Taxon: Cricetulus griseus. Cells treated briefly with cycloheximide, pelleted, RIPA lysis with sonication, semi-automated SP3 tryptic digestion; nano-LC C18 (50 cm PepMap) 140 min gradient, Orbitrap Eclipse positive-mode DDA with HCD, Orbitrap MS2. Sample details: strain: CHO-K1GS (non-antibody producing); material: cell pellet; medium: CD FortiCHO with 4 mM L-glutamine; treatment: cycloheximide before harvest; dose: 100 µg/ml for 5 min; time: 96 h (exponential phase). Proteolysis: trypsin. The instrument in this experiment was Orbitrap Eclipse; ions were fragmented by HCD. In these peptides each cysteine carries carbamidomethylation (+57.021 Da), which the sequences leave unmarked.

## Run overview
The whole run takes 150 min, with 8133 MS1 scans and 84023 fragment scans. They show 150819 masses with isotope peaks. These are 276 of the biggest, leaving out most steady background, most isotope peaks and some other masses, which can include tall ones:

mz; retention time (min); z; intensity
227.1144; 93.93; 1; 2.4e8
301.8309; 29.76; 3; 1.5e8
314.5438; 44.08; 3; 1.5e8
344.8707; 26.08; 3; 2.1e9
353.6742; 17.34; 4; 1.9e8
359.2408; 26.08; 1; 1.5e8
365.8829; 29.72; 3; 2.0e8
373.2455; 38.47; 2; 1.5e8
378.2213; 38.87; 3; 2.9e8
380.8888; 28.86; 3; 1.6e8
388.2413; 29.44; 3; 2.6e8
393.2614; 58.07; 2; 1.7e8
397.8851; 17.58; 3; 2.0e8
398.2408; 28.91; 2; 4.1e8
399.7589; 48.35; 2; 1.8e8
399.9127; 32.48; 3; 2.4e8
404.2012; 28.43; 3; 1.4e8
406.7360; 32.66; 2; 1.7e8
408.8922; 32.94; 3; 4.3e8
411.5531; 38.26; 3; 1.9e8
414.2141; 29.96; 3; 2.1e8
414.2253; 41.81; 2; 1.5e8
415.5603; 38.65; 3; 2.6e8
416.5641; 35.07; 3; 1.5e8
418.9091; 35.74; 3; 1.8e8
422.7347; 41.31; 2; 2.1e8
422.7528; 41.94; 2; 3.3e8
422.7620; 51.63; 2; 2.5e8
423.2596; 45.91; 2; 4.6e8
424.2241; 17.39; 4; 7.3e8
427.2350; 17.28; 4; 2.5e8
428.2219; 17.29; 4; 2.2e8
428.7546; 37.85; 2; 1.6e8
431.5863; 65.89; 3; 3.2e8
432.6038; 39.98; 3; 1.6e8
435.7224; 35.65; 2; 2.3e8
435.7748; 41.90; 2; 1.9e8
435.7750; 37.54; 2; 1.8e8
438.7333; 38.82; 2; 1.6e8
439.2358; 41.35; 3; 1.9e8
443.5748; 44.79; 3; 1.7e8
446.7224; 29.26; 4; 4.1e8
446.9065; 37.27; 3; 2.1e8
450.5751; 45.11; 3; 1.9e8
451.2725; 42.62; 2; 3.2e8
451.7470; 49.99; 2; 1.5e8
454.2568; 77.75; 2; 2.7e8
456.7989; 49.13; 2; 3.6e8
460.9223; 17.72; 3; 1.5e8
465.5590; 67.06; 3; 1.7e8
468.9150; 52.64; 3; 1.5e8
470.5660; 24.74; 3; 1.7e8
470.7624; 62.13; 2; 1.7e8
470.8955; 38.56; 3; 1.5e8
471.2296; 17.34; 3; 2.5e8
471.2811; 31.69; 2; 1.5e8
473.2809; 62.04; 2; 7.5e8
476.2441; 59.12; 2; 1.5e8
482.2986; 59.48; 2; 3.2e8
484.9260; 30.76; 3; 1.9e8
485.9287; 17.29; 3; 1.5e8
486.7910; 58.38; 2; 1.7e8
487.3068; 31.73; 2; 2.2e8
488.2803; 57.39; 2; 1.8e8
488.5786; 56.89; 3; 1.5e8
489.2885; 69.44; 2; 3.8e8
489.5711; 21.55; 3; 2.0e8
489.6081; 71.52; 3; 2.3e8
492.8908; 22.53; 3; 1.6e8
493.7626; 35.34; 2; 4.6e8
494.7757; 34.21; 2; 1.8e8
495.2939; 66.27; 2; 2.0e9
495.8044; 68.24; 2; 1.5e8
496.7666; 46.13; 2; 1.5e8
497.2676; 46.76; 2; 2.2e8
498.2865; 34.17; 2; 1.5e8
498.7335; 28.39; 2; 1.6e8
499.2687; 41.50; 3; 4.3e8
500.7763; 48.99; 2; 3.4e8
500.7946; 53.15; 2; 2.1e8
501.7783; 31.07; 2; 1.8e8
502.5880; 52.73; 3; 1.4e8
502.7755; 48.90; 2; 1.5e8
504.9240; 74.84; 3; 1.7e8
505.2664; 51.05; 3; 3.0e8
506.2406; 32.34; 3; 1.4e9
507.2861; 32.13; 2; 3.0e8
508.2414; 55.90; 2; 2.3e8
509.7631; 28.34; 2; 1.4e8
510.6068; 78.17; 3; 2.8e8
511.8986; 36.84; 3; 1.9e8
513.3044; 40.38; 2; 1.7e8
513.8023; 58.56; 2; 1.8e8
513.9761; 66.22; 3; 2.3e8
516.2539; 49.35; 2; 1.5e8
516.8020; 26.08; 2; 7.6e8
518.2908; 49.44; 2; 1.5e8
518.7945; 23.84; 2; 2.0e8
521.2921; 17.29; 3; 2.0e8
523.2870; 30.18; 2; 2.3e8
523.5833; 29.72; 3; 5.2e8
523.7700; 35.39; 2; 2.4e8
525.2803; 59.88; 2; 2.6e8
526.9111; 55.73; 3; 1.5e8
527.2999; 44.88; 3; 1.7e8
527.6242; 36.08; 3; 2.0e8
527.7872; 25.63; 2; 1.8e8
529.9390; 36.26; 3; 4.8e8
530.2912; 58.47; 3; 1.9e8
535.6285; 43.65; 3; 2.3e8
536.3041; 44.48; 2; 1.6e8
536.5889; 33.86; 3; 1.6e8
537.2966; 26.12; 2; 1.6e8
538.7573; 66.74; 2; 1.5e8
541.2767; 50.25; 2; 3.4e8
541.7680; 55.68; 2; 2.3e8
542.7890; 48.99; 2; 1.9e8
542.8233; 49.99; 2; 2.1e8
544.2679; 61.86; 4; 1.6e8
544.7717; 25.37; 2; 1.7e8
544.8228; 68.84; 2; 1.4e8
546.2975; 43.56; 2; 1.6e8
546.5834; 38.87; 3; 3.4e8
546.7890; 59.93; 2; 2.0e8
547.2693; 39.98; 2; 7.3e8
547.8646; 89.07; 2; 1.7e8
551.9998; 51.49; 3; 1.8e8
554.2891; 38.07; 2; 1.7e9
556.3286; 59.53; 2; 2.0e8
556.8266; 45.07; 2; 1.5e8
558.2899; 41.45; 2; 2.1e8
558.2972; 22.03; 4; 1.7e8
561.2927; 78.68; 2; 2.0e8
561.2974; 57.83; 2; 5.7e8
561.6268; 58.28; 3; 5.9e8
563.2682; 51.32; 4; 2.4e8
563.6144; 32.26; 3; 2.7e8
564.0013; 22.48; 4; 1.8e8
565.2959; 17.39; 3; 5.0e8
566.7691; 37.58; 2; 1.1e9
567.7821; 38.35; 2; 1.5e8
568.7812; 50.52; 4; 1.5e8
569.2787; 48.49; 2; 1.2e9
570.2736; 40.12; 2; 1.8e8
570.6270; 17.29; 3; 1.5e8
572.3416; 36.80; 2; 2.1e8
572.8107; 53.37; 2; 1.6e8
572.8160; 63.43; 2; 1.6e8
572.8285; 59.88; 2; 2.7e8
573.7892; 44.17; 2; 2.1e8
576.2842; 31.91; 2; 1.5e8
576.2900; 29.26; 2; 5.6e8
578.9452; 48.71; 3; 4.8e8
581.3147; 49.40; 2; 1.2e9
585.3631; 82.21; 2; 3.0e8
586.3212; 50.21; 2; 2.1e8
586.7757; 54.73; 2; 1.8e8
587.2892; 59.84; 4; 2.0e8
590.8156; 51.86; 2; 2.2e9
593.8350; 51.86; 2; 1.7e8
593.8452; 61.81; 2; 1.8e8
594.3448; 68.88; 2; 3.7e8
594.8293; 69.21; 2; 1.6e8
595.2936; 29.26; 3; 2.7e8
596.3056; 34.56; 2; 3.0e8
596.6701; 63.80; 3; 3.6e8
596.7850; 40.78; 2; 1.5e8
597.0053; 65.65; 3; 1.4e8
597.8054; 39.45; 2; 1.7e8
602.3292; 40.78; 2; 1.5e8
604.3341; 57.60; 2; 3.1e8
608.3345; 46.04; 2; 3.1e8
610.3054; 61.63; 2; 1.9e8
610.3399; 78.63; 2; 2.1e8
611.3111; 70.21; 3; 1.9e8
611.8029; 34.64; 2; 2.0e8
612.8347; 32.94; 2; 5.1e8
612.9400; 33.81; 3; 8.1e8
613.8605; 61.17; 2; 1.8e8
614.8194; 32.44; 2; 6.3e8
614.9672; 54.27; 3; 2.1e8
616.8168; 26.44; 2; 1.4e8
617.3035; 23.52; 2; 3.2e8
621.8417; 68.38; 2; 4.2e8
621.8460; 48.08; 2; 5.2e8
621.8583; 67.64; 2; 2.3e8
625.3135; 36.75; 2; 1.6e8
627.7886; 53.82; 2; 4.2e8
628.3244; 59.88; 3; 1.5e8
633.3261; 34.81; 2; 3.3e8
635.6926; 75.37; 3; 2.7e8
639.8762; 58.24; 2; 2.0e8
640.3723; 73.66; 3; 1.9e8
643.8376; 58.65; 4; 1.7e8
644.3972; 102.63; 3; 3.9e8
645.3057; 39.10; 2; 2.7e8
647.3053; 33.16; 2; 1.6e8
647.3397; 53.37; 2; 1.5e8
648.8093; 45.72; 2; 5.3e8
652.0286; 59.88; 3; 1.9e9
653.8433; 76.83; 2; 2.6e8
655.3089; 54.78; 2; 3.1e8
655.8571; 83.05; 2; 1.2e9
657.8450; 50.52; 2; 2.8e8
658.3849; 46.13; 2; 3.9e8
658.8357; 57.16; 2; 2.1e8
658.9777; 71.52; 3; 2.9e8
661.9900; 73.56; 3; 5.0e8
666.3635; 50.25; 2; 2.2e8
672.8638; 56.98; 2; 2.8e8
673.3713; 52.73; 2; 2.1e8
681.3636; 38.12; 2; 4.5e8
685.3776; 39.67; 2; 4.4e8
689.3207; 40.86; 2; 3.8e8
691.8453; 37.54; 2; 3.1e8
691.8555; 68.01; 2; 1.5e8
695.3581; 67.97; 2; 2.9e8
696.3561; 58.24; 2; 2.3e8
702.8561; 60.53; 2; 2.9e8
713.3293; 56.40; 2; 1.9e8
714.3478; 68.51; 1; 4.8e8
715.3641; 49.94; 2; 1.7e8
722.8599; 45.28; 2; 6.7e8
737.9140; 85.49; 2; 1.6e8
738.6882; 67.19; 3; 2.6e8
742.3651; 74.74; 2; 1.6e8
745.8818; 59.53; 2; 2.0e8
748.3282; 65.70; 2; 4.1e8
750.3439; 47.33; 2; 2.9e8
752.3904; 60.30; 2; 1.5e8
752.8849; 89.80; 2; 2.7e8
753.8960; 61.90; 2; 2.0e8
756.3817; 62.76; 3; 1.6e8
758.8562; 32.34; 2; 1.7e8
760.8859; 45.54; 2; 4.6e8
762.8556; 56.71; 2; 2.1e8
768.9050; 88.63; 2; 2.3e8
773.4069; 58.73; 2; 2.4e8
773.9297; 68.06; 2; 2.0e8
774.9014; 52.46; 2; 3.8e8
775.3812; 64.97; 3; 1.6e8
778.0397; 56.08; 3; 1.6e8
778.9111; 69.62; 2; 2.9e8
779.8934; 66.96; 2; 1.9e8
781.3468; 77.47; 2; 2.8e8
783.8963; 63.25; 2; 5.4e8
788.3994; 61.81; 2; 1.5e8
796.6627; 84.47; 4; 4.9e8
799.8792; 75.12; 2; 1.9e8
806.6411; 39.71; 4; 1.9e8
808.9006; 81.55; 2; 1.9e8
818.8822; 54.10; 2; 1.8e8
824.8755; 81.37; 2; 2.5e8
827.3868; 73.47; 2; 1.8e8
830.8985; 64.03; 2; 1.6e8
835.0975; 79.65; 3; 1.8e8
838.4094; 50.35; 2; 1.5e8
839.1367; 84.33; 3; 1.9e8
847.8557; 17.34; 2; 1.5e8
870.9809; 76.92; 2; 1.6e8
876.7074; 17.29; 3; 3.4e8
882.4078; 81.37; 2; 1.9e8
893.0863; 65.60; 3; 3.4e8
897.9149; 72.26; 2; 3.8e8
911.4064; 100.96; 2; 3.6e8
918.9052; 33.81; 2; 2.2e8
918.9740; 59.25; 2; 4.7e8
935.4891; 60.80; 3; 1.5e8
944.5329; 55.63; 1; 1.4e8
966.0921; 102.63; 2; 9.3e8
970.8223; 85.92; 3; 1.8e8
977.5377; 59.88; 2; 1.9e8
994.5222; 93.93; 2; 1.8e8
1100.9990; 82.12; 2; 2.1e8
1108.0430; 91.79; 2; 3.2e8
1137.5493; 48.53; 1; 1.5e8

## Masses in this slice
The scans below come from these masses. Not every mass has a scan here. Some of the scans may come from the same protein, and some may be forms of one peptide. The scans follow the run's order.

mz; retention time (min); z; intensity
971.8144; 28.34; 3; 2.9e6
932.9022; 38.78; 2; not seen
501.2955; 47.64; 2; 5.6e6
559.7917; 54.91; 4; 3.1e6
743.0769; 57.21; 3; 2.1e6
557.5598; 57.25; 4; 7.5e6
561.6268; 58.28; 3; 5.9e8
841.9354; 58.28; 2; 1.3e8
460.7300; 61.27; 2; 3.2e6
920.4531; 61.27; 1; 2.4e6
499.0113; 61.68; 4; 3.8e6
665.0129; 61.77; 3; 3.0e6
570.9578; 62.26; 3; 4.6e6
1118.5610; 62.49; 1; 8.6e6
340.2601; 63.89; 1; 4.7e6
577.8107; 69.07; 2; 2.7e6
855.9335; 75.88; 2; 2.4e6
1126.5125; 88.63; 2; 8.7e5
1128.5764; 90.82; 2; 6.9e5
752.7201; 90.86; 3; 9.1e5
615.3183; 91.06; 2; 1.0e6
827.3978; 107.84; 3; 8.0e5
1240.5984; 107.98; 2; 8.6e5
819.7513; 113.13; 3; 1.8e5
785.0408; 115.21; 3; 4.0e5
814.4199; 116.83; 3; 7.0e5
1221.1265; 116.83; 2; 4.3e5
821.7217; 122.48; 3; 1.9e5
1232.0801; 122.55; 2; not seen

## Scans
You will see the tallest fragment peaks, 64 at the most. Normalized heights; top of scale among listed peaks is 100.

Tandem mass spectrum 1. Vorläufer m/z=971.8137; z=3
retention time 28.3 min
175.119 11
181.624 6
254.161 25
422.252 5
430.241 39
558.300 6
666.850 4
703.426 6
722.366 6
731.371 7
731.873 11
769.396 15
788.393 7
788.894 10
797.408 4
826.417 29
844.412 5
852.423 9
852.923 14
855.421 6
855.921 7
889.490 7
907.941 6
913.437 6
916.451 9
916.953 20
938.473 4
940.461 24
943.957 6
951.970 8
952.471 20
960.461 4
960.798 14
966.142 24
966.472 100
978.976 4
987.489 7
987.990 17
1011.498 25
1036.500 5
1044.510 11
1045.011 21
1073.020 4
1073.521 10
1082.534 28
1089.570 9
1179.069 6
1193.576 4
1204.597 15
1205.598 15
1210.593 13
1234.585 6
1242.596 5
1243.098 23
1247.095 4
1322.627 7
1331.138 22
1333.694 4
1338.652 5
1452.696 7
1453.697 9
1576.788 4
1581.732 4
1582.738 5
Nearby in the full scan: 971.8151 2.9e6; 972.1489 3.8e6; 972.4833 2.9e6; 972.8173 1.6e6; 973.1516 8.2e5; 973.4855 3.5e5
Peak assignments: nothing assigned
Best hit: no confident match

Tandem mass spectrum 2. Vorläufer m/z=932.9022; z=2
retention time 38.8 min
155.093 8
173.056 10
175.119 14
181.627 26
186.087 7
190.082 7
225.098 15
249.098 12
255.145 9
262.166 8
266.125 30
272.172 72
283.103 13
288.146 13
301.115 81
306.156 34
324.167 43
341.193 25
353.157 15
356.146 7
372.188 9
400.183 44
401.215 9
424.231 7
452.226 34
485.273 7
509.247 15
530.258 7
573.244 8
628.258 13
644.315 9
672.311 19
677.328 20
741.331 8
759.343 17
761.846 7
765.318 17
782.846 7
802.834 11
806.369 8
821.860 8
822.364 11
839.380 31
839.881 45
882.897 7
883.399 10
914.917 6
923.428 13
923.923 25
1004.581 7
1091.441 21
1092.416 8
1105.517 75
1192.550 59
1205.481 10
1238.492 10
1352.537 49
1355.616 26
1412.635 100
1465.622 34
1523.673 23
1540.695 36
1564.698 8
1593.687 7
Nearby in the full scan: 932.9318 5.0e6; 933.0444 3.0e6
Peak assignments: 628.258 y5 | 765.318 y6 +H | 1238.492 y10 | 1352.537 y11 +N | 1465.622 y12 +I | 1564.698 y13 +V | 782.846 y13++ | 173.056 b2 +DG | 301.115 b3 +Q | 400.183 b4 +V | 802.834 b14++ | 1091.441 y9-H2O | 1092.416 y9-NH3 | 283.103 b3-H2O | 372.188 a4
Best hit: DGQVINETS[Formyl]QHHDDLE
Probability correct: 0.70
Runners-up: DGQVINET[Formyl]SQHHDDLE 0.20
The doubt is over which residue is modified.
From: Vimentin (VIM, P48670)

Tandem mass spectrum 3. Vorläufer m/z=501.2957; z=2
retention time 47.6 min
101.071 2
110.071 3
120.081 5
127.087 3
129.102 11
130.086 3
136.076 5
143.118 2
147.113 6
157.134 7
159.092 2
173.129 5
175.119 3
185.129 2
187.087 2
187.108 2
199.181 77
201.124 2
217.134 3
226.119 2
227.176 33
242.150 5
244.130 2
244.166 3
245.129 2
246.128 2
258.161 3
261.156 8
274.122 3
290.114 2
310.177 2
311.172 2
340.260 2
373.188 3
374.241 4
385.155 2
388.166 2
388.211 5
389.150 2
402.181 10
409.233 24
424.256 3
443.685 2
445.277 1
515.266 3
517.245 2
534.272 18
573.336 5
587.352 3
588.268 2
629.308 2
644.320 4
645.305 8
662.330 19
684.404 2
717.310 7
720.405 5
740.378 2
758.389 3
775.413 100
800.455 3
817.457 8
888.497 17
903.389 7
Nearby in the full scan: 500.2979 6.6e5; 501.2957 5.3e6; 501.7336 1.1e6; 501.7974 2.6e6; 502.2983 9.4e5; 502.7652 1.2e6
Peak assignments: 147.113 y1 +K | 261.156 y2 +N | 374.241 y3 +L | 534.272 y4 +C | 662.330 y5 +Q | 775.413 y6 +L | 388.211 y6++ | 888.497 y7 +I | 227.176 b2 +II | 340.260 b3 +L | 129.102 y1-H2O | 130.086 y1-NH3 | 244.130 y2-NH3 | 517.245 y4-NH3 | 645.305 y5-NH3 | 758.389 y6-NH3 | 199.181 a2 | 242.150 int. LQ | 246.128 int. CL-CO | 274.122 int. CL | 388.166 int. CLN | 402.181 int. LQC | 515.266 int. ILQC | 101.071 imm(Q)
Best hit: IILQCLNK
Probability correct: 0.99
From: NADH dehydrogenase [ubiquinone] iron-sulfur protein 2, mitochondrial (Ndufs2, G3HTY6)

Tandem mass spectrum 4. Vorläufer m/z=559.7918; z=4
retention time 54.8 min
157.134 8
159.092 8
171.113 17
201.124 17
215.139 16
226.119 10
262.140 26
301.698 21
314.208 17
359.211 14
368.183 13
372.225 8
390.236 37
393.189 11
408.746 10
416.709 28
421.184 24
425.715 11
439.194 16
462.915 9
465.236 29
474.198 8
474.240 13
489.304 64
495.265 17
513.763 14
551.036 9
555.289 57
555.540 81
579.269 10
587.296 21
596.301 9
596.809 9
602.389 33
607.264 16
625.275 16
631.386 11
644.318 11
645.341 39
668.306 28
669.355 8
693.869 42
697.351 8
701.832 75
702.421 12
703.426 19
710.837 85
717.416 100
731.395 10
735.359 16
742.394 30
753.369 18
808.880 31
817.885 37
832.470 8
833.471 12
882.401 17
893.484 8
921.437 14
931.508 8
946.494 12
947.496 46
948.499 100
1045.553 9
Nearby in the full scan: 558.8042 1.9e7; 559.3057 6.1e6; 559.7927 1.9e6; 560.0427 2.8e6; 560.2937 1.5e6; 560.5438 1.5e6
Peak assignments: 262.140 y2 +DK | 390.236 y3 +K | 489.304 y4 +V | 602.389 y5 +I | 301.698 y5++ | 717.416 y6 +D | 359.211 y6++ | 408.746 y7++ +V | 931.508 y8 +D | 1045.553 y9 +N | 645.341 y11++ +PF | 693.869 y12++ +P | 462.915 y12+++ | 742.394 y13++ +P | 495.265 y13+++ | 669.355 y17+++ | 439.194 b4 | 625.275 b5 +W | 753.369 b6 +K | 425.715 b7++ +P | 474.240 b8++ +P | 596.301 b10++ +PF | 710.837 b12++ +ND | 817.885 b14++ +VD | 697.351 b18+++ | 372.225 y3-H2O | 421.184 b4-H2O | 607.264 b5-H2O | 735.359 b6-H2O | 368.183 b6-H2O++ | 416.709 b7-H2O++ | 465.236 b8-H2O++ | 513.763 b9-H2O++ | 587.296 b10-H2O++ | 644.318 b11-H2O++ | 701.832 b12-H2O++ | 808.880 b14-H2O++ | 555.289 parent-H2O++++ | 555.540 parent-NH3++++ | 474.198 int. PFND | 668.306 int. PPPFND | 159.092 imm(W)
Best hit: ETAHWKPPPFNDVDIVKDK
Probability correct: 0.99
From: NADH dehydrogenase [ubiquinone] iron-sulfur protein 2, mitochondrial (Ndufs2, G3HTY6)

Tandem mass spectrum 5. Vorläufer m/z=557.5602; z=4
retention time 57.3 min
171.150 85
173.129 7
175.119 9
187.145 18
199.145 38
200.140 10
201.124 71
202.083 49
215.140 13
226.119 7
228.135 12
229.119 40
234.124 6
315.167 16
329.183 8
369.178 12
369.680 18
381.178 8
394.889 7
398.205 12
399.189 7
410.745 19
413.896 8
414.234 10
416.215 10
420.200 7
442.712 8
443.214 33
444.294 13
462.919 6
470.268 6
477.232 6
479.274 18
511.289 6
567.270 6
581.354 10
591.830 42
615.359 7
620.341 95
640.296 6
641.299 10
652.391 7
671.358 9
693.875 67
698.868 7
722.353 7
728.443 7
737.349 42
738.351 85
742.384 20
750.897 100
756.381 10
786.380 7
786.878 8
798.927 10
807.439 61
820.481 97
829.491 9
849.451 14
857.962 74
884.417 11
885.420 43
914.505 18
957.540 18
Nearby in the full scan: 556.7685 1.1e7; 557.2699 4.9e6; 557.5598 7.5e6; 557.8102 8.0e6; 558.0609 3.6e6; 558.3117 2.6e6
Peak assignments: 175.119 y1 +R | 444.294 y4 +GVL | 581.354 y5 +H | 652.391 y6 +A | 820.481 y8 +PA | 410.745 y8++ | 957.540 y9 +H | 479.274 y9++ | 591.830 y11++ +PQ | 394.889 y11+++ | 620.341 y12++ +G | 413.896 y12+++ | 693.875 y13++ +F | 462.919 y13+++ | 750.897 y14++ +N | 807.439 y15++ +L | 857.962 y16++ +T | 914.505 y17++ +L | 199.145 b2 +VV | 742.384 y14-NH3++ | 798.927 y15-NH3++ | 849.451 y16-NH3++ | 171.150 a2 | 187.145 int. LT-CO | 200.140 int. NL-CO | 202.083 int. SN | 215.140 int. LT | 226.119 int. PQ | 228.135 int. NL | 315.167 int. SNL | 329.183 int. NLT | 414.234 int. VSNL | 416.215 int. SNLT | 420.200 int. GPQH
Best hit: VVSNLTLNFGPQHPAAHGVLR
Probability correct: 0.99
From: NADH dehydrogenase [ubiquinone] iron-sulfur protein 2, mitochondrial (Ndufs2, G3HTY6)
Likely interfering peptide: DIFPYSENK, charge 2, m/z 556.77; its peaks: 229.119 b2 | 477.232 y4 | 640.296 y5 | 737.349 y6 | 884.417 y7

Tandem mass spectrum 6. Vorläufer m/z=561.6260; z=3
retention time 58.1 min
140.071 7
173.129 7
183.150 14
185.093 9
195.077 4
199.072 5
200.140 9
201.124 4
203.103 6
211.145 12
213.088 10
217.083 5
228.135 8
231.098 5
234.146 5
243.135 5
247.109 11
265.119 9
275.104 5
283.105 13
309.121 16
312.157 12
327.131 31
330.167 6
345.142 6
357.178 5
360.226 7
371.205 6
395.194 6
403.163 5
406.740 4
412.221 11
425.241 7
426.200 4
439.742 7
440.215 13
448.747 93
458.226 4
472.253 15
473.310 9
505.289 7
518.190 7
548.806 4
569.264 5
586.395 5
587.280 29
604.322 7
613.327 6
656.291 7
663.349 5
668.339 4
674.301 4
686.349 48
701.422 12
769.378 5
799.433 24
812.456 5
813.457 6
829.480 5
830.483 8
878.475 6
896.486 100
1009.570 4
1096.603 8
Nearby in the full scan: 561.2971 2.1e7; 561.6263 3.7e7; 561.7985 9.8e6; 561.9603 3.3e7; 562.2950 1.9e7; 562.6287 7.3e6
Peak assignments: 234.146 y2 +SK | 371.205 y3 +H | 472.253 y4 +T | 587.280 y5 +D | 686.349 y6 +V | 799.433 y7 +L | 896.486 y8 +P | 448.747 y8++ | 1009.570 y9 +L | 505.289 y9++ | 548.806 y10++ +S | 613.327 y11++ +E | 231.098 b2 +ET | 345.142 b3 +N | 458.226 b4 +L | 674.301 b6 +ES | 668.339 y6-H2O | 878.475 y8-H2O | 439.742 y8-H2O++ | 604.322 y11-H2O++ | 213.088 b2-H2O | 327.131 b3-H2O | 440.215 b4-H2O | 569.264 b5-H2O | 656.291 b6-H2O | 769.378 b7-H2O | 203.103 a2 | 173.129 int. SL-CO | 183.150 int. LP-CO | 199.072 int. ES-H2O | 200.140 int. NL-CO | 201.124 int. SL | 211.145 int. LP | 217.083 int. ES | 228.135 int. NL | 243.135 int. LE | 312.157 int. LES-H2O | 330.167 int. LES | 357.178 int. NLE | 425.241 int. PLVD | 663.349 int. PLVDTH
Best hit: ETNLESLPLVDTHSK
Probability correct: 0.99
From: Vimentin (VIM, P48670)
Likely interfering peptide: EYQDLLNVK, charge 2, m/z 561.30; its peaks: 360.226 y3 | 473.310 y4 | 586.395 y5 | 701.422 y6 | 829.480 y7

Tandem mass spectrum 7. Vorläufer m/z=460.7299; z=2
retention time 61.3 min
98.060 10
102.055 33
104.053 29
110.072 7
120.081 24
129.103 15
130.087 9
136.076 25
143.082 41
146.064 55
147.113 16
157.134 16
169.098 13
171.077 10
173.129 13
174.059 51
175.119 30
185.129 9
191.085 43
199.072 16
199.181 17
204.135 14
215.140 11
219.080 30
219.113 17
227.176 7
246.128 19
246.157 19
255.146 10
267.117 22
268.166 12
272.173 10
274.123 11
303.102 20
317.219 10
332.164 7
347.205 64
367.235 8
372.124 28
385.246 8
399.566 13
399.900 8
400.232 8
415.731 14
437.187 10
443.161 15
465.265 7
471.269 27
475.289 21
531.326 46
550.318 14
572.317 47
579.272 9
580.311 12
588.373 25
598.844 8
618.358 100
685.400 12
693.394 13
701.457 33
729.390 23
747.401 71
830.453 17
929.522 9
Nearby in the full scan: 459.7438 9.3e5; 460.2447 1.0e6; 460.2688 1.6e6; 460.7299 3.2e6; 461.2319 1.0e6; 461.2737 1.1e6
Peak assignments: 175.119 y1 +R | 246.157 y2 +A | 347.205 y3 +T | 618.358 y6 +GTL | 747.401 y7 +E | 174.059 b1 +[Acetyl]-M | 303.102 b2 +E | 729.390 y7-H2O | 443.161 b4-H2O | 146.064 a1 | 102.055 imm(E) | 104.053 imm(M)
Best hit: [Acetyl]-MEGTLTAR
Probability correct: 0.99
From: Myosin 1H (Myo1h, A0A8C2QCF5)
Likely interfering peptide: SMLLSAIGK, charge 2, m/z 460.27; its peaks: 147.113 y1 | 204.135 y2 | 219.080 b2 | 317.219 y3 | 332.164 b3 | 475.289 y5 | 588.373 y6 | 701.457 y7

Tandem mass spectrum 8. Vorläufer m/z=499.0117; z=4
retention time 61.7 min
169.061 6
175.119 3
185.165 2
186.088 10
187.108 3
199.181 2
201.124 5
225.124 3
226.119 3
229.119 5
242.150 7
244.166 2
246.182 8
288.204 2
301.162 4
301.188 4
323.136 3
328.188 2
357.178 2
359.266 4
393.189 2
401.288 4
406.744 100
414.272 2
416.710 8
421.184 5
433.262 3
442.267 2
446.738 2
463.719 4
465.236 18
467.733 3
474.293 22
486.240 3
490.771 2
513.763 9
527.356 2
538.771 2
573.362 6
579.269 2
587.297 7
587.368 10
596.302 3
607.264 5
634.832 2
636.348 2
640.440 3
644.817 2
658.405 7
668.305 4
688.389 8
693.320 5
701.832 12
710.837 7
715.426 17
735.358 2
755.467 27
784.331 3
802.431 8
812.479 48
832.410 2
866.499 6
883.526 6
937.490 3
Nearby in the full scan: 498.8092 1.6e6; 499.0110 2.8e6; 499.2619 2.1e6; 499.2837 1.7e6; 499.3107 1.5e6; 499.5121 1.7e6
Compared with scan 4, this peptide measures about 243.12 Da lighter. Shared peaks include that scan's b10++ and b12++. Shifted by that mass: scan 4's y4 to 246.182 (y2 here), y5 to 359.266 (y3 here), y6 to 474.293 (y4 here), y8 to 688.389 (y6 here), y9 to 802.431 (y7 here).
Peak assignments: 246.182 y2 +VK | 359.266 y3 +I | 474.293 y4 +D | 573.362 y5 +V | 688.389 y6 +D | 802.431 y7 +N | 596.302 b10++ | 710.837 b12++ +ND | 421.184 b4-H2O | 607.264 b5-H2O | 735.358 b6-H2O | 832.410 b7-H2O | 416.710 b7-H2O++ | 465.236 b8-H2O++ | 513.763 b9-H2O++ | 587.297 b10-H2O++ | 701.832 b12-H2O++ | 328.188 int. VDI | 668.305 int. PPPFND
Best hit: ETAHWKPPPFNDVDIVK
Probability correct: 0.90
From: NADH dehydrogenase [ubiquinone] iron-sulfur protein 2, mitochondrial (Ndufs2, G3HTY6)
Likely interfering peptide: ANPGAWILR, charge 2, m/z 499.28; its peaks: 175.119 y1 | 186.088 b2 | 288.204 y2 | 401.288 y3 | 587.368 y4 | 658.405 y5 | 715.426 y6 | 812.479 y7

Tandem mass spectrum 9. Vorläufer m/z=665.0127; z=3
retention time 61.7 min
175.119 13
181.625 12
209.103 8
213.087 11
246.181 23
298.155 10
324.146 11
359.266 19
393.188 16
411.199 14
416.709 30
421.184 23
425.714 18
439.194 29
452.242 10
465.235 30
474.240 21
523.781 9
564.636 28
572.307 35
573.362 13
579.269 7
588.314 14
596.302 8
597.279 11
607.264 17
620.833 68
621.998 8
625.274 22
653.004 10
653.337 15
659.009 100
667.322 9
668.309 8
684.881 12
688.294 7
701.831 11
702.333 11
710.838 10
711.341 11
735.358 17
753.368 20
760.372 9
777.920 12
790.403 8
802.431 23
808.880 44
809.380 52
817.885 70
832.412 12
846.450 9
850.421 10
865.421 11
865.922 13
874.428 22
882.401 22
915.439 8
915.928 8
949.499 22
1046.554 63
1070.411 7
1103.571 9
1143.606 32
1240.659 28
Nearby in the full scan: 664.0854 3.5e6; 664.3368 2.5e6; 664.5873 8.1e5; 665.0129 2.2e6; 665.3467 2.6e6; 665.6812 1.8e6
The same neutral mass as scan 8, in a different charge state and at about the same time. The peaks in common include that scan's b10++, b12++, y2, y3, y5 and y7.
Peak assignments: 246.181 y2 +VK | 359.266 y3 +I | 573.362 y5 +VD | 802.431 y7 +ND | 949.499 y8 +F | 1046.554 y9 +P | 523.781 y9++ | 1143.606 y10 +P | 572.307 y10++ | 1240.659 y11 +P | 620.833 y11++ | 684.881 y12++ +K | 777.920 y13++ +W | 846.450 y14++ +H | 564.636 y14+++ | 588.314 y15+++ +A | 621.998 y16+++ +T | 439.194 b4 | 625.274 b5 +W | 753.368 b6 +K | 850.421 b7 +P | 425.714 b7++ | 474.240 b8++ +P | 596.302 b10++ +PF | 710.838 b12++ +ND | 760.372 b13++ +V | 817.885 b14++ +D | 874.428 b15++ +I | 213.087 b2-H2O | 421.184 b4-H2O | 607.264 b5-H2O | 735.358 b6-H2O | 832.412 b7-H2O | 416.709 b7-H2O++ | 465.235 b8-H2O++ | 701.831 b12-H2O++ | 808.880 b14-H2O++ | 865.421 b15-H2O++ | 865.922 b15-NH3++ | 915.439 b16-NH3++ | 411.199 a4 | 597.279 a5 | 659.009 parent-H2O+++ | 209.103 int. AH | 324.146 int. HW | 452.242 int. HWK | 668.309 int. PPPFND | 688.294 int. PFNDVD | 702.333 b12-H2O++ iso1 | 711.341 b12++ iso1 | 809.380 b14-H2O++ iso1
Best hit: ETAHWKPPPFNDVDIVK
Probability correct: 0.99
From: NADH dehydrogenase [ubiquinone] iron-sulfur protein 2, mitochondrial (Ndufs2, G3HTY6)

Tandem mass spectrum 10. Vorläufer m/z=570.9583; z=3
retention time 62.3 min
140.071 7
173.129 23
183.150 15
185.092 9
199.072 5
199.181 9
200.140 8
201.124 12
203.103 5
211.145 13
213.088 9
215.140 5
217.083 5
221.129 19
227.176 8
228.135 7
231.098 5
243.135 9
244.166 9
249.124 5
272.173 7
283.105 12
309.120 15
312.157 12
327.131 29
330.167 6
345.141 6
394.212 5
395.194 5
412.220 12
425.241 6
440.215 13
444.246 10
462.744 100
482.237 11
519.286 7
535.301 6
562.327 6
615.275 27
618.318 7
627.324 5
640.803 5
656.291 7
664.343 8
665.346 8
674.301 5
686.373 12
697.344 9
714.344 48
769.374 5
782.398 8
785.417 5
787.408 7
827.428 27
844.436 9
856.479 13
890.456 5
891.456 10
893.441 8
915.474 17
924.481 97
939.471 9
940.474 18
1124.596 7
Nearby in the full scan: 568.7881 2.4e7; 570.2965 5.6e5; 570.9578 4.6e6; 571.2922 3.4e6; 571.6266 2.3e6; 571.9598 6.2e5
Compared with scan 6, this peptide measures about 28.00 Da heavier. The peaks in common include scan 6's b2, b3 and b6. Moved by the same mass, divided by the ion's charge: that scan's y5 to 615.275, y6 to 714.344, y7 to 827.428, y8 to 924.481, y8++ to 462.744.
Peak assignments: 615.275 y5 | 714.344 y6 +V | 827.428 y7 +L | 924.481 y8 +P | 462.744 y8++ | 519.286 y9++ +L | 1124.596 y10 +S | 627.324 y11++ +E | 231.098 b2 +ET | 345.141 b3 +N | 674.301 b6 +LES | 482.237 y4-H2O | 618.318 y11-H2O++ | 213.088 b2-H2O | 327.131 b3-H2O | 440.215 b4-H2O | 656.291 b6-H2O | 769.374 b7-H2O | 203.103 a2 | 173.129 int. SL-CO | 183.150 int. LP-CO | 199.072 int. ES-H2O | 200.140 int. NL-CO | 201.124 int. SL | 211.145 int. LP | 215.140 int. LE-CO | 217.083 int. ES | 228.135 int. NL | 243.135 int. LE | 312.157 int. LES-H2O | 330.167 int. LES | 425.241 int. PLVD
Best hit: ETNLESLPLVDTHS[Formyl]K
Probability correct: 0.55
Runners-up: ETNLESLPLVDT[Formyl]HSK 0.30
The doubt is over which residue is modified.
From: Vimentin (VIM, P48670)

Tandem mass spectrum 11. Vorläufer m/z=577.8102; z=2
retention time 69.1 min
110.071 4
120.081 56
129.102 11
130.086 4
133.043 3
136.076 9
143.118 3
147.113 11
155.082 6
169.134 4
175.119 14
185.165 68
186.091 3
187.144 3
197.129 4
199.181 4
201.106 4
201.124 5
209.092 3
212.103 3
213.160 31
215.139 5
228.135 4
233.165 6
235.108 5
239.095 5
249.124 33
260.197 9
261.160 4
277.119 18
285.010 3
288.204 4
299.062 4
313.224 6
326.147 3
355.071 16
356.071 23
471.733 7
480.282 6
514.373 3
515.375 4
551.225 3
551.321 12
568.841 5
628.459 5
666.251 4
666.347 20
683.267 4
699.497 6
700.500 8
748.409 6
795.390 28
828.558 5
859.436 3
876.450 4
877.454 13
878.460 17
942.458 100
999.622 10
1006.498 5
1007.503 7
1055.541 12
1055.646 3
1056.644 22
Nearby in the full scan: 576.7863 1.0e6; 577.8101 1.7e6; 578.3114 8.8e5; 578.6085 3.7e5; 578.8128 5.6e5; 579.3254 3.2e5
Peak assignments: 147.113 y1 +K | 260.197 y2 +L | 480.282 y4 +GY | 551.321 y5 +A | 666.347 y6 +D | 795.390 y7 +E | 942.458 y8 +F | 471.733 y8++ | 1055.541 y9 +L | 213.160 b2 +VL | 129.102 y1-H2O | 130.086 y1-NH3 | 185.165 a2 | 233.165 int. LF-CO | 249.124 int. FE-CO | 261.160 int. LF | 277.119 int. FE | 120.081 imm(F) | 136.076 imm(Y)
Best hit: VLFEDAGYLK
Probability correct: 0.99
From: N-acetylglucosamine-1-phosphotransferase subunit gamma (Gnptg, G3HBX0)

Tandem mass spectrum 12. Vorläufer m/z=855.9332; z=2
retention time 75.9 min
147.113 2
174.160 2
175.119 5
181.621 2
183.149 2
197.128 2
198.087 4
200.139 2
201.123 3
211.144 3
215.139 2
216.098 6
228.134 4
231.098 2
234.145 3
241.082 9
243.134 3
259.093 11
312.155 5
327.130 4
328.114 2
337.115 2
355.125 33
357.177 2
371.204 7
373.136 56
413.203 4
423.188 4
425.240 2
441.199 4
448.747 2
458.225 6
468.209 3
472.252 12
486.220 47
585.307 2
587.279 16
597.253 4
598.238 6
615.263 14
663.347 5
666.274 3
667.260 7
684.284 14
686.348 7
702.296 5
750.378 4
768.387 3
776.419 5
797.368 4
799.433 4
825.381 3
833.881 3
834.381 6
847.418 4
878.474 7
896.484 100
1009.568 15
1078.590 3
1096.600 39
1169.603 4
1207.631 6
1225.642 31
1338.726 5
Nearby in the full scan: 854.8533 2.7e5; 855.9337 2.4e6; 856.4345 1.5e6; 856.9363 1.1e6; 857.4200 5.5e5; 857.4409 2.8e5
Against scan 6, this peptide measures about 28.00 Da heavier. The peaks in common include that scan's y3, y4, y5, y6, y7, y8, y8++ and y9. Moved by the same mass: scan 6's b2 to 259.093, b3 to 373.136, b4 to 486.220, b6 to 702.296.
Peak assignments: 147.113 y1 +K | 234.145 y2 +S | 371.204 y3 +H | 472.252 y4 +T | 587.279 y5 +D | 686.348 y6 +V | 799.433 y7 +L | 896.484 y8 +P | 448.747 y8++ | 1009.568 y9 +L | 1096.600 y10 +S | 1225.642 y11 +E | 1338.726 y12 +L | 259.093 b2 +[Formyl]-ET | 373.136 b3 +N | 486.220 b4 +L | 615.263 b5 +E | 702.296 b6 +S | 878.474 y8-H2O | 1078.590 y10-H2O | 1207.631 y11-H2O | 241.082 b2-H2O | 355.125 b3-H2O | 468.209 b4-H2O | 597.253 b5-H2O | 598.238 b5-NH3 | 684.284 b6-H2O | 797.368 b7-H2O | 231.098 a2 | 458.225 a4 | 847.418 parent-NH3++ | 183.149 int. LP-CO | 198.087 int. TN-H2O | 200.139 int. NL-CO | 201.123 int. SL | 211.144 int. LP | 215.139 int. LE-CO | 216.098 int. TN | 228.134 int. NL | 243.134 int. LE | 357.177 int. NLE | 425.240 int. PLVD | 663.347 int. PLVDTH
Best hit: [Formyl]-ETNLESLPLVDTHSK
Probability correct: 0.85
Runners-up: ET[Formyl]NLESLPLVDTHSK 0.05
The doubt is over which residue is modified.
From: Vimentin (VIM, P48670)

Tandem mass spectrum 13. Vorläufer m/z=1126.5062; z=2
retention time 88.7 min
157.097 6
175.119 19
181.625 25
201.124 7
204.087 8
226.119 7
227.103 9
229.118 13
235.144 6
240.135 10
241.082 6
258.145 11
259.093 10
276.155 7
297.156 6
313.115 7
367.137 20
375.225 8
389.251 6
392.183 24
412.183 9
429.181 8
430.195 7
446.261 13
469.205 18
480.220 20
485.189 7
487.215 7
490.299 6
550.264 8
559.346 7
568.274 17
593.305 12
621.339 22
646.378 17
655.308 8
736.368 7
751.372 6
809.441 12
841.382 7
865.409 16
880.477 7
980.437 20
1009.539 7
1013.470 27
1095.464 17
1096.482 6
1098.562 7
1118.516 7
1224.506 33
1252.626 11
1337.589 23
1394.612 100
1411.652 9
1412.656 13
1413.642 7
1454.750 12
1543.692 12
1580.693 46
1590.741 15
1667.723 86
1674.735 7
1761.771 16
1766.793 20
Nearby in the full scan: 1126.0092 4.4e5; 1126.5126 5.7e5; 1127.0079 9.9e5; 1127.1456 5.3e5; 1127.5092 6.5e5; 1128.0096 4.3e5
Peak assignments: 276.155 y2 +EK | 375.225 y3 +V | 446.261 y4 +A | 559.346 y5 +L | 646.378 y6 +S | 809.441 y7 +Y | 880.477 y8 +A | 1412.656 y12 | 1543.692 y13 +M | 1674.735 y14 +M | 1761.771 y15 +S | 229.118 b2 +LD | 392.183 b3 +Y | 258.145 y2-H2O | 1394.612 y12-H2O | 201.124 a2
Best hit: LDYVSMMCN[Deamidated]EQAYSLAVEK
Probability correct: 0.60
Runners-up: LDYVSMMCNEQ[Deamidated]AYSLAVEK 0.35
The doubt is over which residue is modified.
From: NADH dehydrogenase [ubiquinone] iron-sulfur protein 2, mitochondrial (Ndufs2, G3HTY6)

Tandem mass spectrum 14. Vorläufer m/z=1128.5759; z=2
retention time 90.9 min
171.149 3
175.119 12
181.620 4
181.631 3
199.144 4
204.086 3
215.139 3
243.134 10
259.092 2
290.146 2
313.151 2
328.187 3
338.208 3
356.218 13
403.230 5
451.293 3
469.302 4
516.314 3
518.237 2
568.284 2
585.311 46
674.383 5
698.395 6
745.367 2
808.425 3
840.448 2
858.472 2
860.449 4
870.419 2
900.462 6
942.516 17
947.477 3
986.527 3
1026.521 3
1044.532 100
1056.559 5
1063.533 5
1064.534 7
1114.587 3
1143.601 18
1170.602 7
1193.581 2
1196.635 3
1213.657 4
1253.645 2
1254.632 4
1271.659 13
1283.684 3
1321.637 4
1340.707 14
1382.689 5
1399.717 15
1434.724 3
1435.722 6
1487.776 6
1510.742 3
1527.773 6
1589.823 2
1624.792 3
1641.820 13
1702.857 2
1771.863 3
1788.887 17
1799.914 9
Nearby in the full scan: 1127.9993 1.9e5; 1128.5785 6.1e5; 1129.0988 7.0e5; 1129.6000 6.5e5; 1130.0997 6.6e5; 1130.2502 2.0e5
Peak assignments: 175.119 y1 +R | 585.311 y5 | 698.395 y6 +L | 942.516 y8 +PF | 1056.559 y9 +N | 1170.602 y10 +N | 1283.684 y11 +L | 1340.707 y12 +G | 1487.776 y13 +F | 1702.857 y15 +NT | 1799.914 y16 +P | 900.462 y16++ | 199.144 b2 +VV | 328.187 b3 +E | 568.284 y5-NH3 | 171.149 a2 | 313.151 int. PNT
Best hit: VVEEPNTFGLNNPFLPQANR
Probability correct: 0.99
From: N-acetylglucosamine-1-phosphotransferase subunit gamma (Gnptg, G3HBX0)

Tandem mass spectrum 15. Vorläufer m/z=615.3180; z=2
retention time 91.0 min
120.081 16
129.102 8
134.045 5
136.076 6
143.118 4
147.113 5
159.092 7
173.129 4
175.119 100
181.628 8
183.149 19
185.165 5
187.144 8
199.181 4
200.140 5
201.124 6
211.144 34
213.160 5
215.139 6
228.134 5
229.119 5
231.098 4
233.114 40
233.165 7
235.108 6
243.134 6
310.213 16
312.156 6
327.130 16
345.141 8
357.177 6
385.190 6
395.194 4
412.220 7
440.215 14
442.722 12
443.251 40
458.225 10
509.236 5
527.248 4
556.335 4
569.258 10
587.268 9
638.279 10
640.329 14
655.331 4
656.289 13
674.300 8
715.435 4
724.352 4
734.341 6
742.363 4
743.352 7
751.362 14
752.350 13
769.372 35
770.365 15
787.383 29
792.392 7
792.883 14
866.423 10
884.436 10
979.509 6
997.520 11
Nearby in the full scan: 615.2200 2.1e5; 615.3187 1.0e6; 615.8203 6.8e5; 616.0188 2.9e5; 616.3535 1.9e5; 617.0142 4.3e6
Against scan 6, this peptide measures about 453.23 Da lighter. Recurring here: scan 6's b2, b3, b4 and b6. Moved by the same mass: scan 6's y5 to 134.045 (y1 here), y6 to 233.114 (y2 here), y8 to 443.251 (y4 here), y9 to 556.335 (y5 here).
Peak assignments: 134.045 y1 +D | 233.114 y2 +V | 443.251 y4 +PL | 556.335 y5 +L | 231.098 b2 +ET | 345.141 b3 +N | 458.225 b4 +L | 587.268 b5 +E | 674.300 b6 +S | 787.383 b7 +L | 884.436 b8 +P | 997.520 b9 +L | 327.130 b3-H2O | 440.215 b4-H2O | 569.258 b5-H2O | 656.289 b6-H2O | 769.372 b7-H2O | 770.365 b7-NH3 | 866.423 b8-H2O | 979.509 b9-H2O | 173.129 int. SL-CO | 183.149 int. LP-CO | 185.165 int. LV-CO | 200.140 int. NL-CO | 201.124 int. SL | 211.144 int. LP | 213.160 int. LV | 215.139 int. LE-CO | 228.134 int. NL | 243.134 int. LE | 310.213 int. PLV | 357.177 int. NLE
Best hit: ETNLESLPLVD
Probability correct: 0.99
From: Vimentin (VIM, P48670)

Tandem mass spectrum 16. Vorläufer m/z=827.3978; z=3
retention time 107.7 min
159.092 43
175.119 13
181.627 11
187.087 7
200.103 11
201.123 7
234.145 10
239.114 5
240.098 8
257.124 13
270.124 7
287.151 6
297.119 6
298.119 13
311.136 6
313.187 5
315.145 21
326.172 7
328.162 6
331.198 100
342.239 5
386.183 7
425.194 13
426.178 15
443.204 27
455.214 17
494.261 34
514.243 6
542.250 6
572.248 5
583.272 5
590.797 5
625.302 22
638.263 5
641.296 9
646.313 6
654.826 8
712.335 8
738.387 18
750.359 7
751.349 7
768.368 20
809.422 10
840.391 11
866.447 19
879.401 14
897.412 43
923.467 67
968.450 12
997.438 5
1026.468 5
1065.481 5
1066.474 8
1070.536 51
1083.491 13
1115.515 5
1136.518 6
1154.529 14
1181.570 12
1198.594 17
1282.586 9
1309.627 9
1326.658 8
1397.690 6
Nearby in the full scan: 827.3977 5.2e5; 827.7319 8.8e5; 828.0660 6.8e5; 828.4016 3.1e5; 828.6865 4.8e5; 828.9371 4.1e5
Peak assignments: 234.145 y2 +SK | 331.198 y3 +P | 494.261 y4 +Y | 625.302 y5 +M | 738.387 y6 +I | 809.422 y7 +A | 866.447 y8 +G | 923.467 y9 +G | 1070.536 y10 +F | 1198.594 y11 +Q | 1326.658 y12 +Q | 1397.690 y13 +A | 315.145 b2 +QW | 443.204 b3 +Q | 768.368 b6 +PDI | 897.412 b7 +E | 1083.491 b8 +W | 1154.529 b9 +A | 1282.586 b10 +Q | 313.187 y3-H2O | 1181.570 y11-NH3 | 590.797 y11-H2O++ | 1309.627 y12-NH3 | 654.826 y12-H2O++ | 298.119 b2-NH3 | 425.194 b3-H2O | 426.178 b3-NH3 | 638.263 b5-NH3 | 750.359 b6-H2O | 751.349 b6-NH3 | 879.401 b7-H2O | 1065.481 b8-H2O | 1066.474 b8-NH3 | 1136.518 b9-H2O | 287.151 a2 | 200.103 int. AQ | 257.124 int. QQ | 326.172 int. PDI | 328.162 int. AQQ | 386.183 int. WAQ | 455.214 int. PDIE | 514.243 int. WAQQ | 641.296 int. PDIEW | 712.335 int. PDIEWA | 159.092 imm(W)
Best hit: QWQPDIEWAQQFGGAIMYPSK
Probability correct: 0.99
From: NADH dehydrogenase [ubiquinone] iron-sulfur protein 2, mitochondrial (Ndufs2, G3HTY6)

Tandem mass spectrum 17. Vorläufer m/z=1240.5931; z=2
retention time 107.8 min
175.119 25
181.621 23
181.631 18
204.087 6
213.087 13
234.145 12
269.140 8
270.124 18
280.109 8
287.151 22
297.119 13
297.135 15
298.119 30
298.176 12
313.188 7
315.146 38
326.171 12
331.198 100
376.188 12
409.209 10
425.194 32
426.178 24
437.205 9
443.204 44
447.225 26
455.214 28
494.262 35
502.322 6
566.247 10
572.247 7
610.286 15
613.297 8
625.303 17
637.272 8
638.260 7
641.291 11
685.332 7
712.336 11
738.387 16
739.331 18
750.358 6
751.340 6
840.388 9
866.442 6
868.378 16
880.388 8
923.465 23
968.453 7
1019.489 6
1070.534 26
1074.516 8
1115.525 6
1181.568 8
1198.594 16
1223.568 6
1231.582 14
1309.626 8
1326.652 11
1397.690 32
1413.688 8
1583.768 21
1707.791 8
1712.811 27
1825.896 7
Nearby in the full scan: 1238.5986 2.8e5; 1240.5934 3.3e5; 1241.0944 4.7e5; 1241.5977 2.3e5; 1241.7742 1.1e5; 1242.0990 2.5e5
Same neutral mass as scan 16, in a different charge state and at about the same time. Shared peaks include that scan's y5, y6, y8, y9, y10, y11, y12 and y13.
Peak assignments: 234.145 y2 +SK | 331.198 y3 +P | 494.262 y4 +Y | 625.303 y5 +M | 738.387 y6 +I | 866.442 y8 +GA | 923.465 y9 +G | 1070.534 y10 +F | 1198.594 y11 +Q | 1326.652 y12 +Q | 1397.690 y13 +A | 1583.768 y14 +W | 1712.811 y15 +E | 1825.896 y16 +I | 1019.489 y18++ +PD | 315.146 b2 +QW | 443.204 b3 +Q | 313.188 y3-H2O | 1181.568 y11-NH3 | 1309.626 y12-NH3 | 1074.516 y19-H2O++ | 297.135 b2-H2O | 298.119 b2-NH3 | 425.194 b3-H2O | 426.178 b3-NH3 | 637.272 b5-H2O | 638.260 b5-NH3 | 750.358 b6-H2O | 751.340 b6-NH3 | 880.388 b7-NH3 | 287.151 a2 | 1231.582 parent-H2O++ | 213.087 int. PD | 326.171 int. PDI | 455.214 int. PDIE | 641.291 int. PDIEW | 712.336 int. PDIEWA
Best hit: QWQPDIEWAQQFGGAIMYPSK
Probability correct: 0.99
From: NADH dehydrogenase [ubiquinone] iron-sulfur protein 2, mitochondrial (Ndufs2, G3HTY6)

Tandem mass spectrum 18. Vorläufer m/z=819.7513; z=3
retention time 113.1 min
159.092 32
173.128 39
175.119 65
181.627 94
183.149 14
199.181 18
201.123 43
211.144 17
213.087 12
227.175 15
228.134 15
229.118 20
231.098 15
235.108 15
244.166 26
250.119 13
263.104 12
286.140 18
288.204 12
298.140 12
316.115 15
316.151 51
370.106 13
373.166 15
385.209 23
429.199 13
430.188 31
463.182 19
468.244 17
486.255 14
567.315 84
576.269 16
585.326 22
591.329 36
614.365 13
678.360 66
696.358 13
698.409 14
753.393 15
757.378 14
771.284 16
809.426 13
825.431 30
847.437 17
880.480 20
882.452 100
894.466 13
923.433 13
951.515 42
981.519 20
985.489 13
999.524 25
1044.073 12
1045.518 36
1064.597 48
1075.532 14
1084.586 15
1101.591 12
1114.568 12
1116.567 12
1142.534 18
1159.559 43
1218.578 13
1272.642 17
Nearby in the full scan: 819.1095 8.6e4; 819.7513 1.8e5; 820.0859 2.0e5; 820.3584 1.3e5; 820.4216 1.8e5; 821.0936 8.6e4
Peak assignments: 175.119 y1 +R | 288.204 y2 +L | 591.329 y5 +GVM[Oxidation] | 678.360 y6 +S | 825.431 y7 +F | 882.452 y8 +G | 1045.518 y9 +Y | 1159.559 y10 +N | 1272.642 y11 +L | 201.123 b2 +TV | 316.151 b3 +D | 486.255 b5 +IG | 585.326 b6 +V | 698.409 b7 +I | 1114.568 b11 | 614.365 y6-CH4SO | 1142.534 y10-NH3 | 298.140 b3-H2O | 468.244 b5-H2O | 567.315 b6-H2O | 981.519 b10-H2O | 173.128 a2 | 228.134 int. LN | 229.118 int. DI | 235.108 int. FS | 286.140 int. DIG | 316.115 int. AED | 385.209 int. VDIG | 429.199 int. EDAL
Best hit: TVDIGVITAEDALNYGFSGVM[Oxidation]LR
Probability correct: 0.99
From: NADH dehydrogenase [ubiquinone] iron-sulfur protein 2, mitochondrial (Ndufs2, G3HTY6)

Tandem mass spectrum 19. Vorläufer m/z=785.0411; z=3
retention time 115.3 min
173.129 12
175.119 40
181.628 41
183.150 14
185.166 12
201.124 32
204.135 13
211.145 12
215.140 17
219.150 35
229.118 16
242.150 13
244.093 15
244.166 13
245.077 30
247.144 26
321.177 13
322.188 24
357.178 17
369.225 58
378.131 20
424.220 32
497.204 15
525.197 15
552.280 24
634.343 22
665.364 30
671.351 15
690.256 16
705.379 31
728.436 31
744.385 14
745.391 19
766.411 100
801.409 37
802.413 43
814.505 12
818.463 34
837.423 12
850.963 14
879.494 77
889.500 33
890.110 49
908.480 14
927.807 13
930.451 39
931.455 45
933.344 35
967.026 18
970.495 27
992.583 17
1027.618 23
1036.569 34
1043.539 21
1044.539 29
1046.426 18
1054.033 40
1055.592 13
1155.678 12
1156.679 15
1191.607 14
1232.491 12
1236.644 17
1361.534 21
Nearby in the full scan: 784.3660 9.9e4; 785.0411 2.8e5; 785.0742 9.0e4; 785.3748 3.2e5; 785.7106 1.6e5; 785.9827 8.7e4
Peak assignments: 204.135 y2 +GK | 424.220 y4 +GY | 552.280 y5 +Q | 665.364 y6 +L | 766.411 y7 +T | 879.494 y8 +I | 992.583 y9 +L | 1236.644 y11 +DE | 690.256 b5 | 933.344 b7 +QD | 1046.426 b8 +L | 1232.491 b10 +AD | 1361.534 b11 +E | 357.178 int. QDL
Best hit: WDQMEQDLADELITLQGYGK
Probability correct: 0.99
From: N-acetylglucosamine-1-phosphotransferase subunit gamma (Gnptg, G3HBX0)

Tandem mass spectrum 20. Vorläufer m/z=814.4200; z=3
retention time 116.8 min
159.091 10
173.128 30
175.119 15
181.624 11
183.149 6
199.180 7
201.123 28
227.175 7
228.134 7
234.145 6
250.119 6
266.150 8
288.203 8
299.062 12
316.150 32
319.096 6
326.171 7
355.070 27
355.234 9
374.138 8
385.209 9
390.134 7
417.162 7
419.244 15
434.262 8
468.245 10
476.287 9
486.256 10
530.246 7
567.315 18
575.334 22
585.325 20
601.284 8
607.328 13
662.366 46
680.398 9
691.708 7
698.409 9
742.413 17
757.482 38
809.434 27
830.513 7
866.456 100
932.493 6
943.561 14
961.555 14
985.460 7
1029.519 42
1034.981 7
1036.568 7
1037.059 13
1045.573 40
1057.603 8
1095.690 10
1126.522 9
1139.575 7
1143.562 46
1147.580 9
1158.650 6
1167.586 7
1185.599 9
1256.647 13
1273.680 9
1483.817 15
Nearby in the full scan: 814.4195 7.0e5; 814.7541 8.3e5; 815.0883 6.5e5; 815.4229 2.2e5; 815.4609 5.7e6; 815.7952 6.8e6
Relative to scan 18, this peptide measures about 15.99 Da lighter. Recurring here: scan 18's b2, b3, b5, b6, b7, y1 and y2. Shifted by that mass: that scan's y5 to 575.334, y6 to 662.366, y7 to 809.434, y8 to 866.456, y9 to 1029.519.
Peak assignments: 175.119 y1 +R | 288.203 y2 +L | 419.244 y3 +M | 575.334 y5 +GV | 662.366 y6 +S | 809.434 y7 +F | 866.456 y8 +G | 1029.519 y9 +Y | 1143.562 y10 +N | 1256.647 y11 +L | 201.123 b2 +TV | 316.150 b3 +D | 486.256 b5 +IG | 585.325 b6 +V | 698.409 b7 +I | 1185.599 b12 | 468.245 b5-H2O | 567.315 b6-H2O | 680.398 b7-H2O | 1167.586 b12-H2O | 173.128 a2 | 228.134 int. LN | 385.209 int. VDIG | 417.162 int. TAED
Best hit: TVDIGVITAEDALNYGFSGVMLR
Probability correct: 0.99
From: NADH dehydrogenase [ubiquinone] iron-sulfur protein 2, mitochondrial (Ndufs2, G3HTY6)

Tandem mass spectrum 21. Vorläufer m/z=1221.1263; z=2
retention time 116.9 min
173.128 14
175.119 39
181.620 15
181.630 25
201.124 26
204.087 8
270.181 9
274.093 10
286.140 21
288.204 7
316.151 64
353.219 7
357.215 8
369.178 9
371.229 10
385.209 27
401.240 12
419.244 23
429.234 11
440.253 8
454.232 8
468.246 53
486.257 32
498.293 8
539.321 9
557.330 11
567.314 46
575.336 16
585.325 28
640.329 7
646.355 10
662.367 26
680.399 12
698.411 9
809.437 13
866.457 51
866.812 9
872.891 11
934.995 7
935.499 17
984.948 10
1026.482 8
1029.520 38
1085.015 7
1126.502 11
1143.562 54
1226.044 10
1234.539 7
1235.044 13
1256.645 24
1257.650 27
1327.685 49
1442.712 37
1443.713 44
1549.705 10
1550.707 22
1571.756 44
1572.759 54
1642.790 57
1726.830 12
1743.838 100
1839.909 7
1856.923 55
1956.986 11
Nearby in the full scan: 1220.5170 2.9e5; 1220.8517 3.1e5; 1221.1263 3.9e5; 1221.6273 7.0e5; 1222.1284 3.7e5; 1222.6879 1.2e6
Same neutral mass as scan 20, in a different charge state and at about the same time. The peaks in common include scan 20's y3, y5, y6, y7, y8, y9, y10 and y11.
Peak assignments: 175.119 y1 +R | 288.204 y2 +L | 419.244 y3 +M | 575.336 y5 +GV | 662.367 y6 +S | 809.437 y7 +F | 866.457 y8 +G | 1029.520 y9 +Y | 1143.562 y10 +N | 1256.645 y11 +L | 1327.685 y12 +A | 1442.712 y13 +D | 1571.756 y14 +E | 1642.790 y15 +A | 1743.838 y16 +T | 1856.923 y17 +I | 201.124 b2 +TV | 316.151 b3 +D | 429.234 b4 +I | 486.257 b5 +G | 585.325 b6 +V | 698.411 b7 +I | 1839.909 y17-NH3 | 468.246 b5-H2O | 567.314 b6-H2O | 680.399 b7-H2O | 173.128 a2 | 401.240 a4 | 557.330 a6 | 270.181 int. IGV | 286.140 int. DIG | 371.229 int. GVIT | 385.209 int. VDIG | 1257.650 y11 iso1 | 1443.713 y13 iso1 | 1572.759 y14 iso1
Best hit: TVDIGVITAEDALNYGFSGVMLR
Probability correct: 0.99
From: NADH dehydrogenase [ubiquinone] iron-sulfur protein 2, mitochondrial (Ndufs2, G3HTY6)

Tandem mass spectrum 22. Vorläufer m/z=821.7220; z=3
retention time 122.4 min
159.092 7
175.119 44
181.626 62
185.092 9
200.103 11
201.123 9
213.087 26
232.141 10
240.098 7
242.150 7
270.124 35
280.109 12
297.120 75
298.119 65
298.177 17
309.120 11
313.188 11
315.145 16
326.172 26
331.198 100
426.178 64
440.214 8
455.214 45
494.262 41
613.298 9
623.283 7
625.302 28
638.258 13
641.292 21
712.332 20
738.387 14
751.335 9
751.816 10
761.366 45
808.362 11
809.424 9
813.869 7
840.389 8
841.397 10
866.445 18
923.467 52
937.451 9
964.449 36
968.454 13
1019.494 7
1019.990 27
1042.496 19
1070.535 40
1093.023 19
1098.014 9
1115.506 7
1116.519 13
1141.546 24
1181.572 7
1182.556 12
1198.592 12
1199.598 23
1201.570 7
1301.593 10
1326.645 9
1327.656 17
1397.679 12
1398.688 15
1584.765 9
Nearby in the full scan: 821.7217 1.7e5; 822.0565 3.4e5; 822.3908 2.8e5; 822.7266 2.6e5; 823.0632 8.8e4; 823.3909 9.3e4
Against scan 16, the neutral mass is about 17.03 Da lighter. Recurring here: scan 16's y6, y7, y8, y9, y10, y11, y12 and y13. Shifted by that mass: scan 16's b2 to 298.119, b3 to 426.178, b6 to 751.335.
Peak assignments: 331.198 y3 +PSK | 494.262 y4 +Y | 625.302 y5 +M | 738.387 y6 +I | 809.424 y7 +A | 866.445 y8 +G | 923.467 y9 +G | 1070.535 y10 +F | 1198.592 y11 +Q | 1326.645 y12 +Q | 1397.679 y13 +A | 1019.494 y18++ | 298.119 b2 +[Gln->pyro-Glu]-QW | 426.178 b3 +Q | 638.258 b5 +PD | 751.335 b6 +I | 313.188 y3-H2O | 1181.572 y11-NH3 | 280.109 b2-H2O | 270.124 a2 | 185.092 int. PS | 200.103 int. AQ | 213.087 int. PD | 242.150 int. GAI | 315.145 int. WQ | 326.172 int. PDI | 455.214 int. PDIE | 641.292 int. PDIEW | 712.332 int. PDIEWA | 159.092 imm(W) | 1398.688 y13 iso1
Best hit: [Gln->pyro-Glu]-QWQPDIEWAQQFGGAIMYPSK
Probability correct: 0.99
From: NADH dehydrogenase [ubiquinone] iron-sulfur protein 2, mitochondrial (Ndufs2, G3HTY6)

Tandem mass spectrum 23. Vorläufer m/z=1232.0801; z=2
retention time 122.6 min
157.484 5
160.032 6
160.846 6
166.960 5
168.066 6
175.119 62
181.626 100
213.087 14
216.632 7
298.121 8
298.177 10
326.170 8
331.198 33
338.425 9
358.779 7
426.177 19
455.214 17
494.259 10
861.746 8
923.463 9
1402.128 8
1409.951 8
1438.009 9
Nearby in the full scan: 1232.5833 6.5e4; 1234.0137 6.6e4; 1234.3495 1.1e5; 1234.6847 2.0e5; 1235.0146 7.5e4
Same neutral mass as scan 22, in a different charge state and at about the same time. Recurring here: that scan's b2, b3, y3, y4 and y9.
Peak assignments: 331.198 y3 +PSK | 494.259 y4 +Y | 923.463 y9 | 298.121 b2 +[Gln->pyro-Glu]-QW | 426.177 b3 +Q | 326.170 int. PDI | 455.214 int. PDIE
Best hit: [Gln->pyro-Glu]-QWQPDIEWAQQFGGAIMYPSK
Probability correct: 0.90
From: NADH dehydrogenase [ubiquinone] iron-sulfur protein 2, mitochondrial (Ndufs2, G3HTY6)

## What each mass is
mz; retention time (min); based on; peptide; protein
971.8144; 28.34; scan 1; unknown; -
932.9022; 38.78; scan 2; DGQVINETS[Formyl]QHHDDLE (site uncertain); VIM
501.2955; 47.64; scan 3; IILQCLNK; Ndufs2
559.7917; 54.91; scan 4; ETAHWKPPPFNDVDIVKDK; Ndufs2
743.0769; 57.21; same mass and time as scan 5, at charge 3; VVSNLTLNFGPQHPAAHGVLR; Ndufs2
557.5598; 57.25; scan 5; VVSNLTLNFGPQHPAAHGVLR; Ndufs2
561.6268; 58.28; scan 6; ETNLESLPLVDTHSK; VIM
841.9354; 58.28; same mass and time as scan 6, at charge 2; ETNLESLPLVDTHSK; VIM
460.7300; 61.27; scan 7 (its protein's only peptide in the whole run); [Acetyl]-MEGTLTAR; Myo1h (rests on one peptide)
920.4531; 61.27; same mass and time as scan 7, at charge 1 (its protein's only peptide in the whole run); [Acetyl]-MEGTLTAR; Myo1h (rests on one peptide)
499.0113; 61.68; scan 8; ETAHWKPPPFNDVDIVK; Ndufs2
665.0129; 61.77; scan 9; ETAHWKPPPFNDVDIVK; Ndufs2
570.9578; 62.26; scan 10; ETNLESLPLVDTHS[Formyl]K (site uncertain); VIM
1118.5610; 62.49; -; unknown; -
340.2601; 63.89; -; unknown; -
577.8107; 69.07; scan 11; VLFEDAGYLK; Gnptg
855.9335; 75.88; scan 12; [Formyl]-ETNLESLPLVDTHSK (site uncertain); VIM
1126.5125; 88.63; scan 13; LDYVSMMCN[Deamidated]EQAYSLAVEK (site uncertain); Ndufs2
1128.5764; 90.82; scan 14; VVEEPNTFGLNNPFLPQANR; Gnptg
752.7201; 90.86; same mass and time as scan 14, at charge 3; VVEEPNTFGLNNPFLPQANR; Gnptg
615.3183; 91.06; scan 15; ETNLESLPLVD; VIM
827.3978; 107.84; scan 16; QWQPDIEWAQQFGGAIMYPSK; Ndufs2
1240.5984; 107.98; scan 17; QWQPDIEWAQQFGGAIMYPSK; Ndufs2
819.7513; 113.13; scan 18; TVDIGVITAEDALNYGFSGVM[Oxidation]LR; Ndufs2
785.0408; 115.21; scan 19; WDQMEQDLADELITLQGYGK; Gnptg
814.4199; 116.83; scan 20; TVDIGVITAEDALNYGFSGVMLR; Ndufs2
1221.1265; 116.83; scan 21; TVDIGVITAEDALNYGFSGVMLR; Ndufs2
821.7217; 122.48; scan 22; [Gln->pyro-Glu]-QWQPDIEWAQQFGGAIMYPSK; Ndufs2
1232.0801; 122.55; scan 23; [Gln->pyro-Glu]-QWQPDIEWAQQFGGAIMYPSK; Ndufs2

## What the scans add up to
- Scans 2, 6, 10, 12 and 15: 3 peptides of Vimentin (VIM, P48670). These scans cover residues 407-421 and 433-448 of its 448 residues.
- Scans 3, 4, 5, 8, 9, 13, 16, 17, 18, 20, 21, 22 and 23: 7 peptides of NADH dehydrogenase [ubiquinone] iron-sulfur protein 2, mitochondrial (Ndufs2, G3HTY6). These scans cover residues 36-96, 139-157, 272-294 and 343-350 of its 463 residues.
- Scans 11, 14 and 19: 3 peptides of N-acetylglucosamine-1-phosphotransferase subunit gamma (Gnptg, G3HBX0). These scans cover residues 29-48, 188-207 and 211-220 of its 307 residues.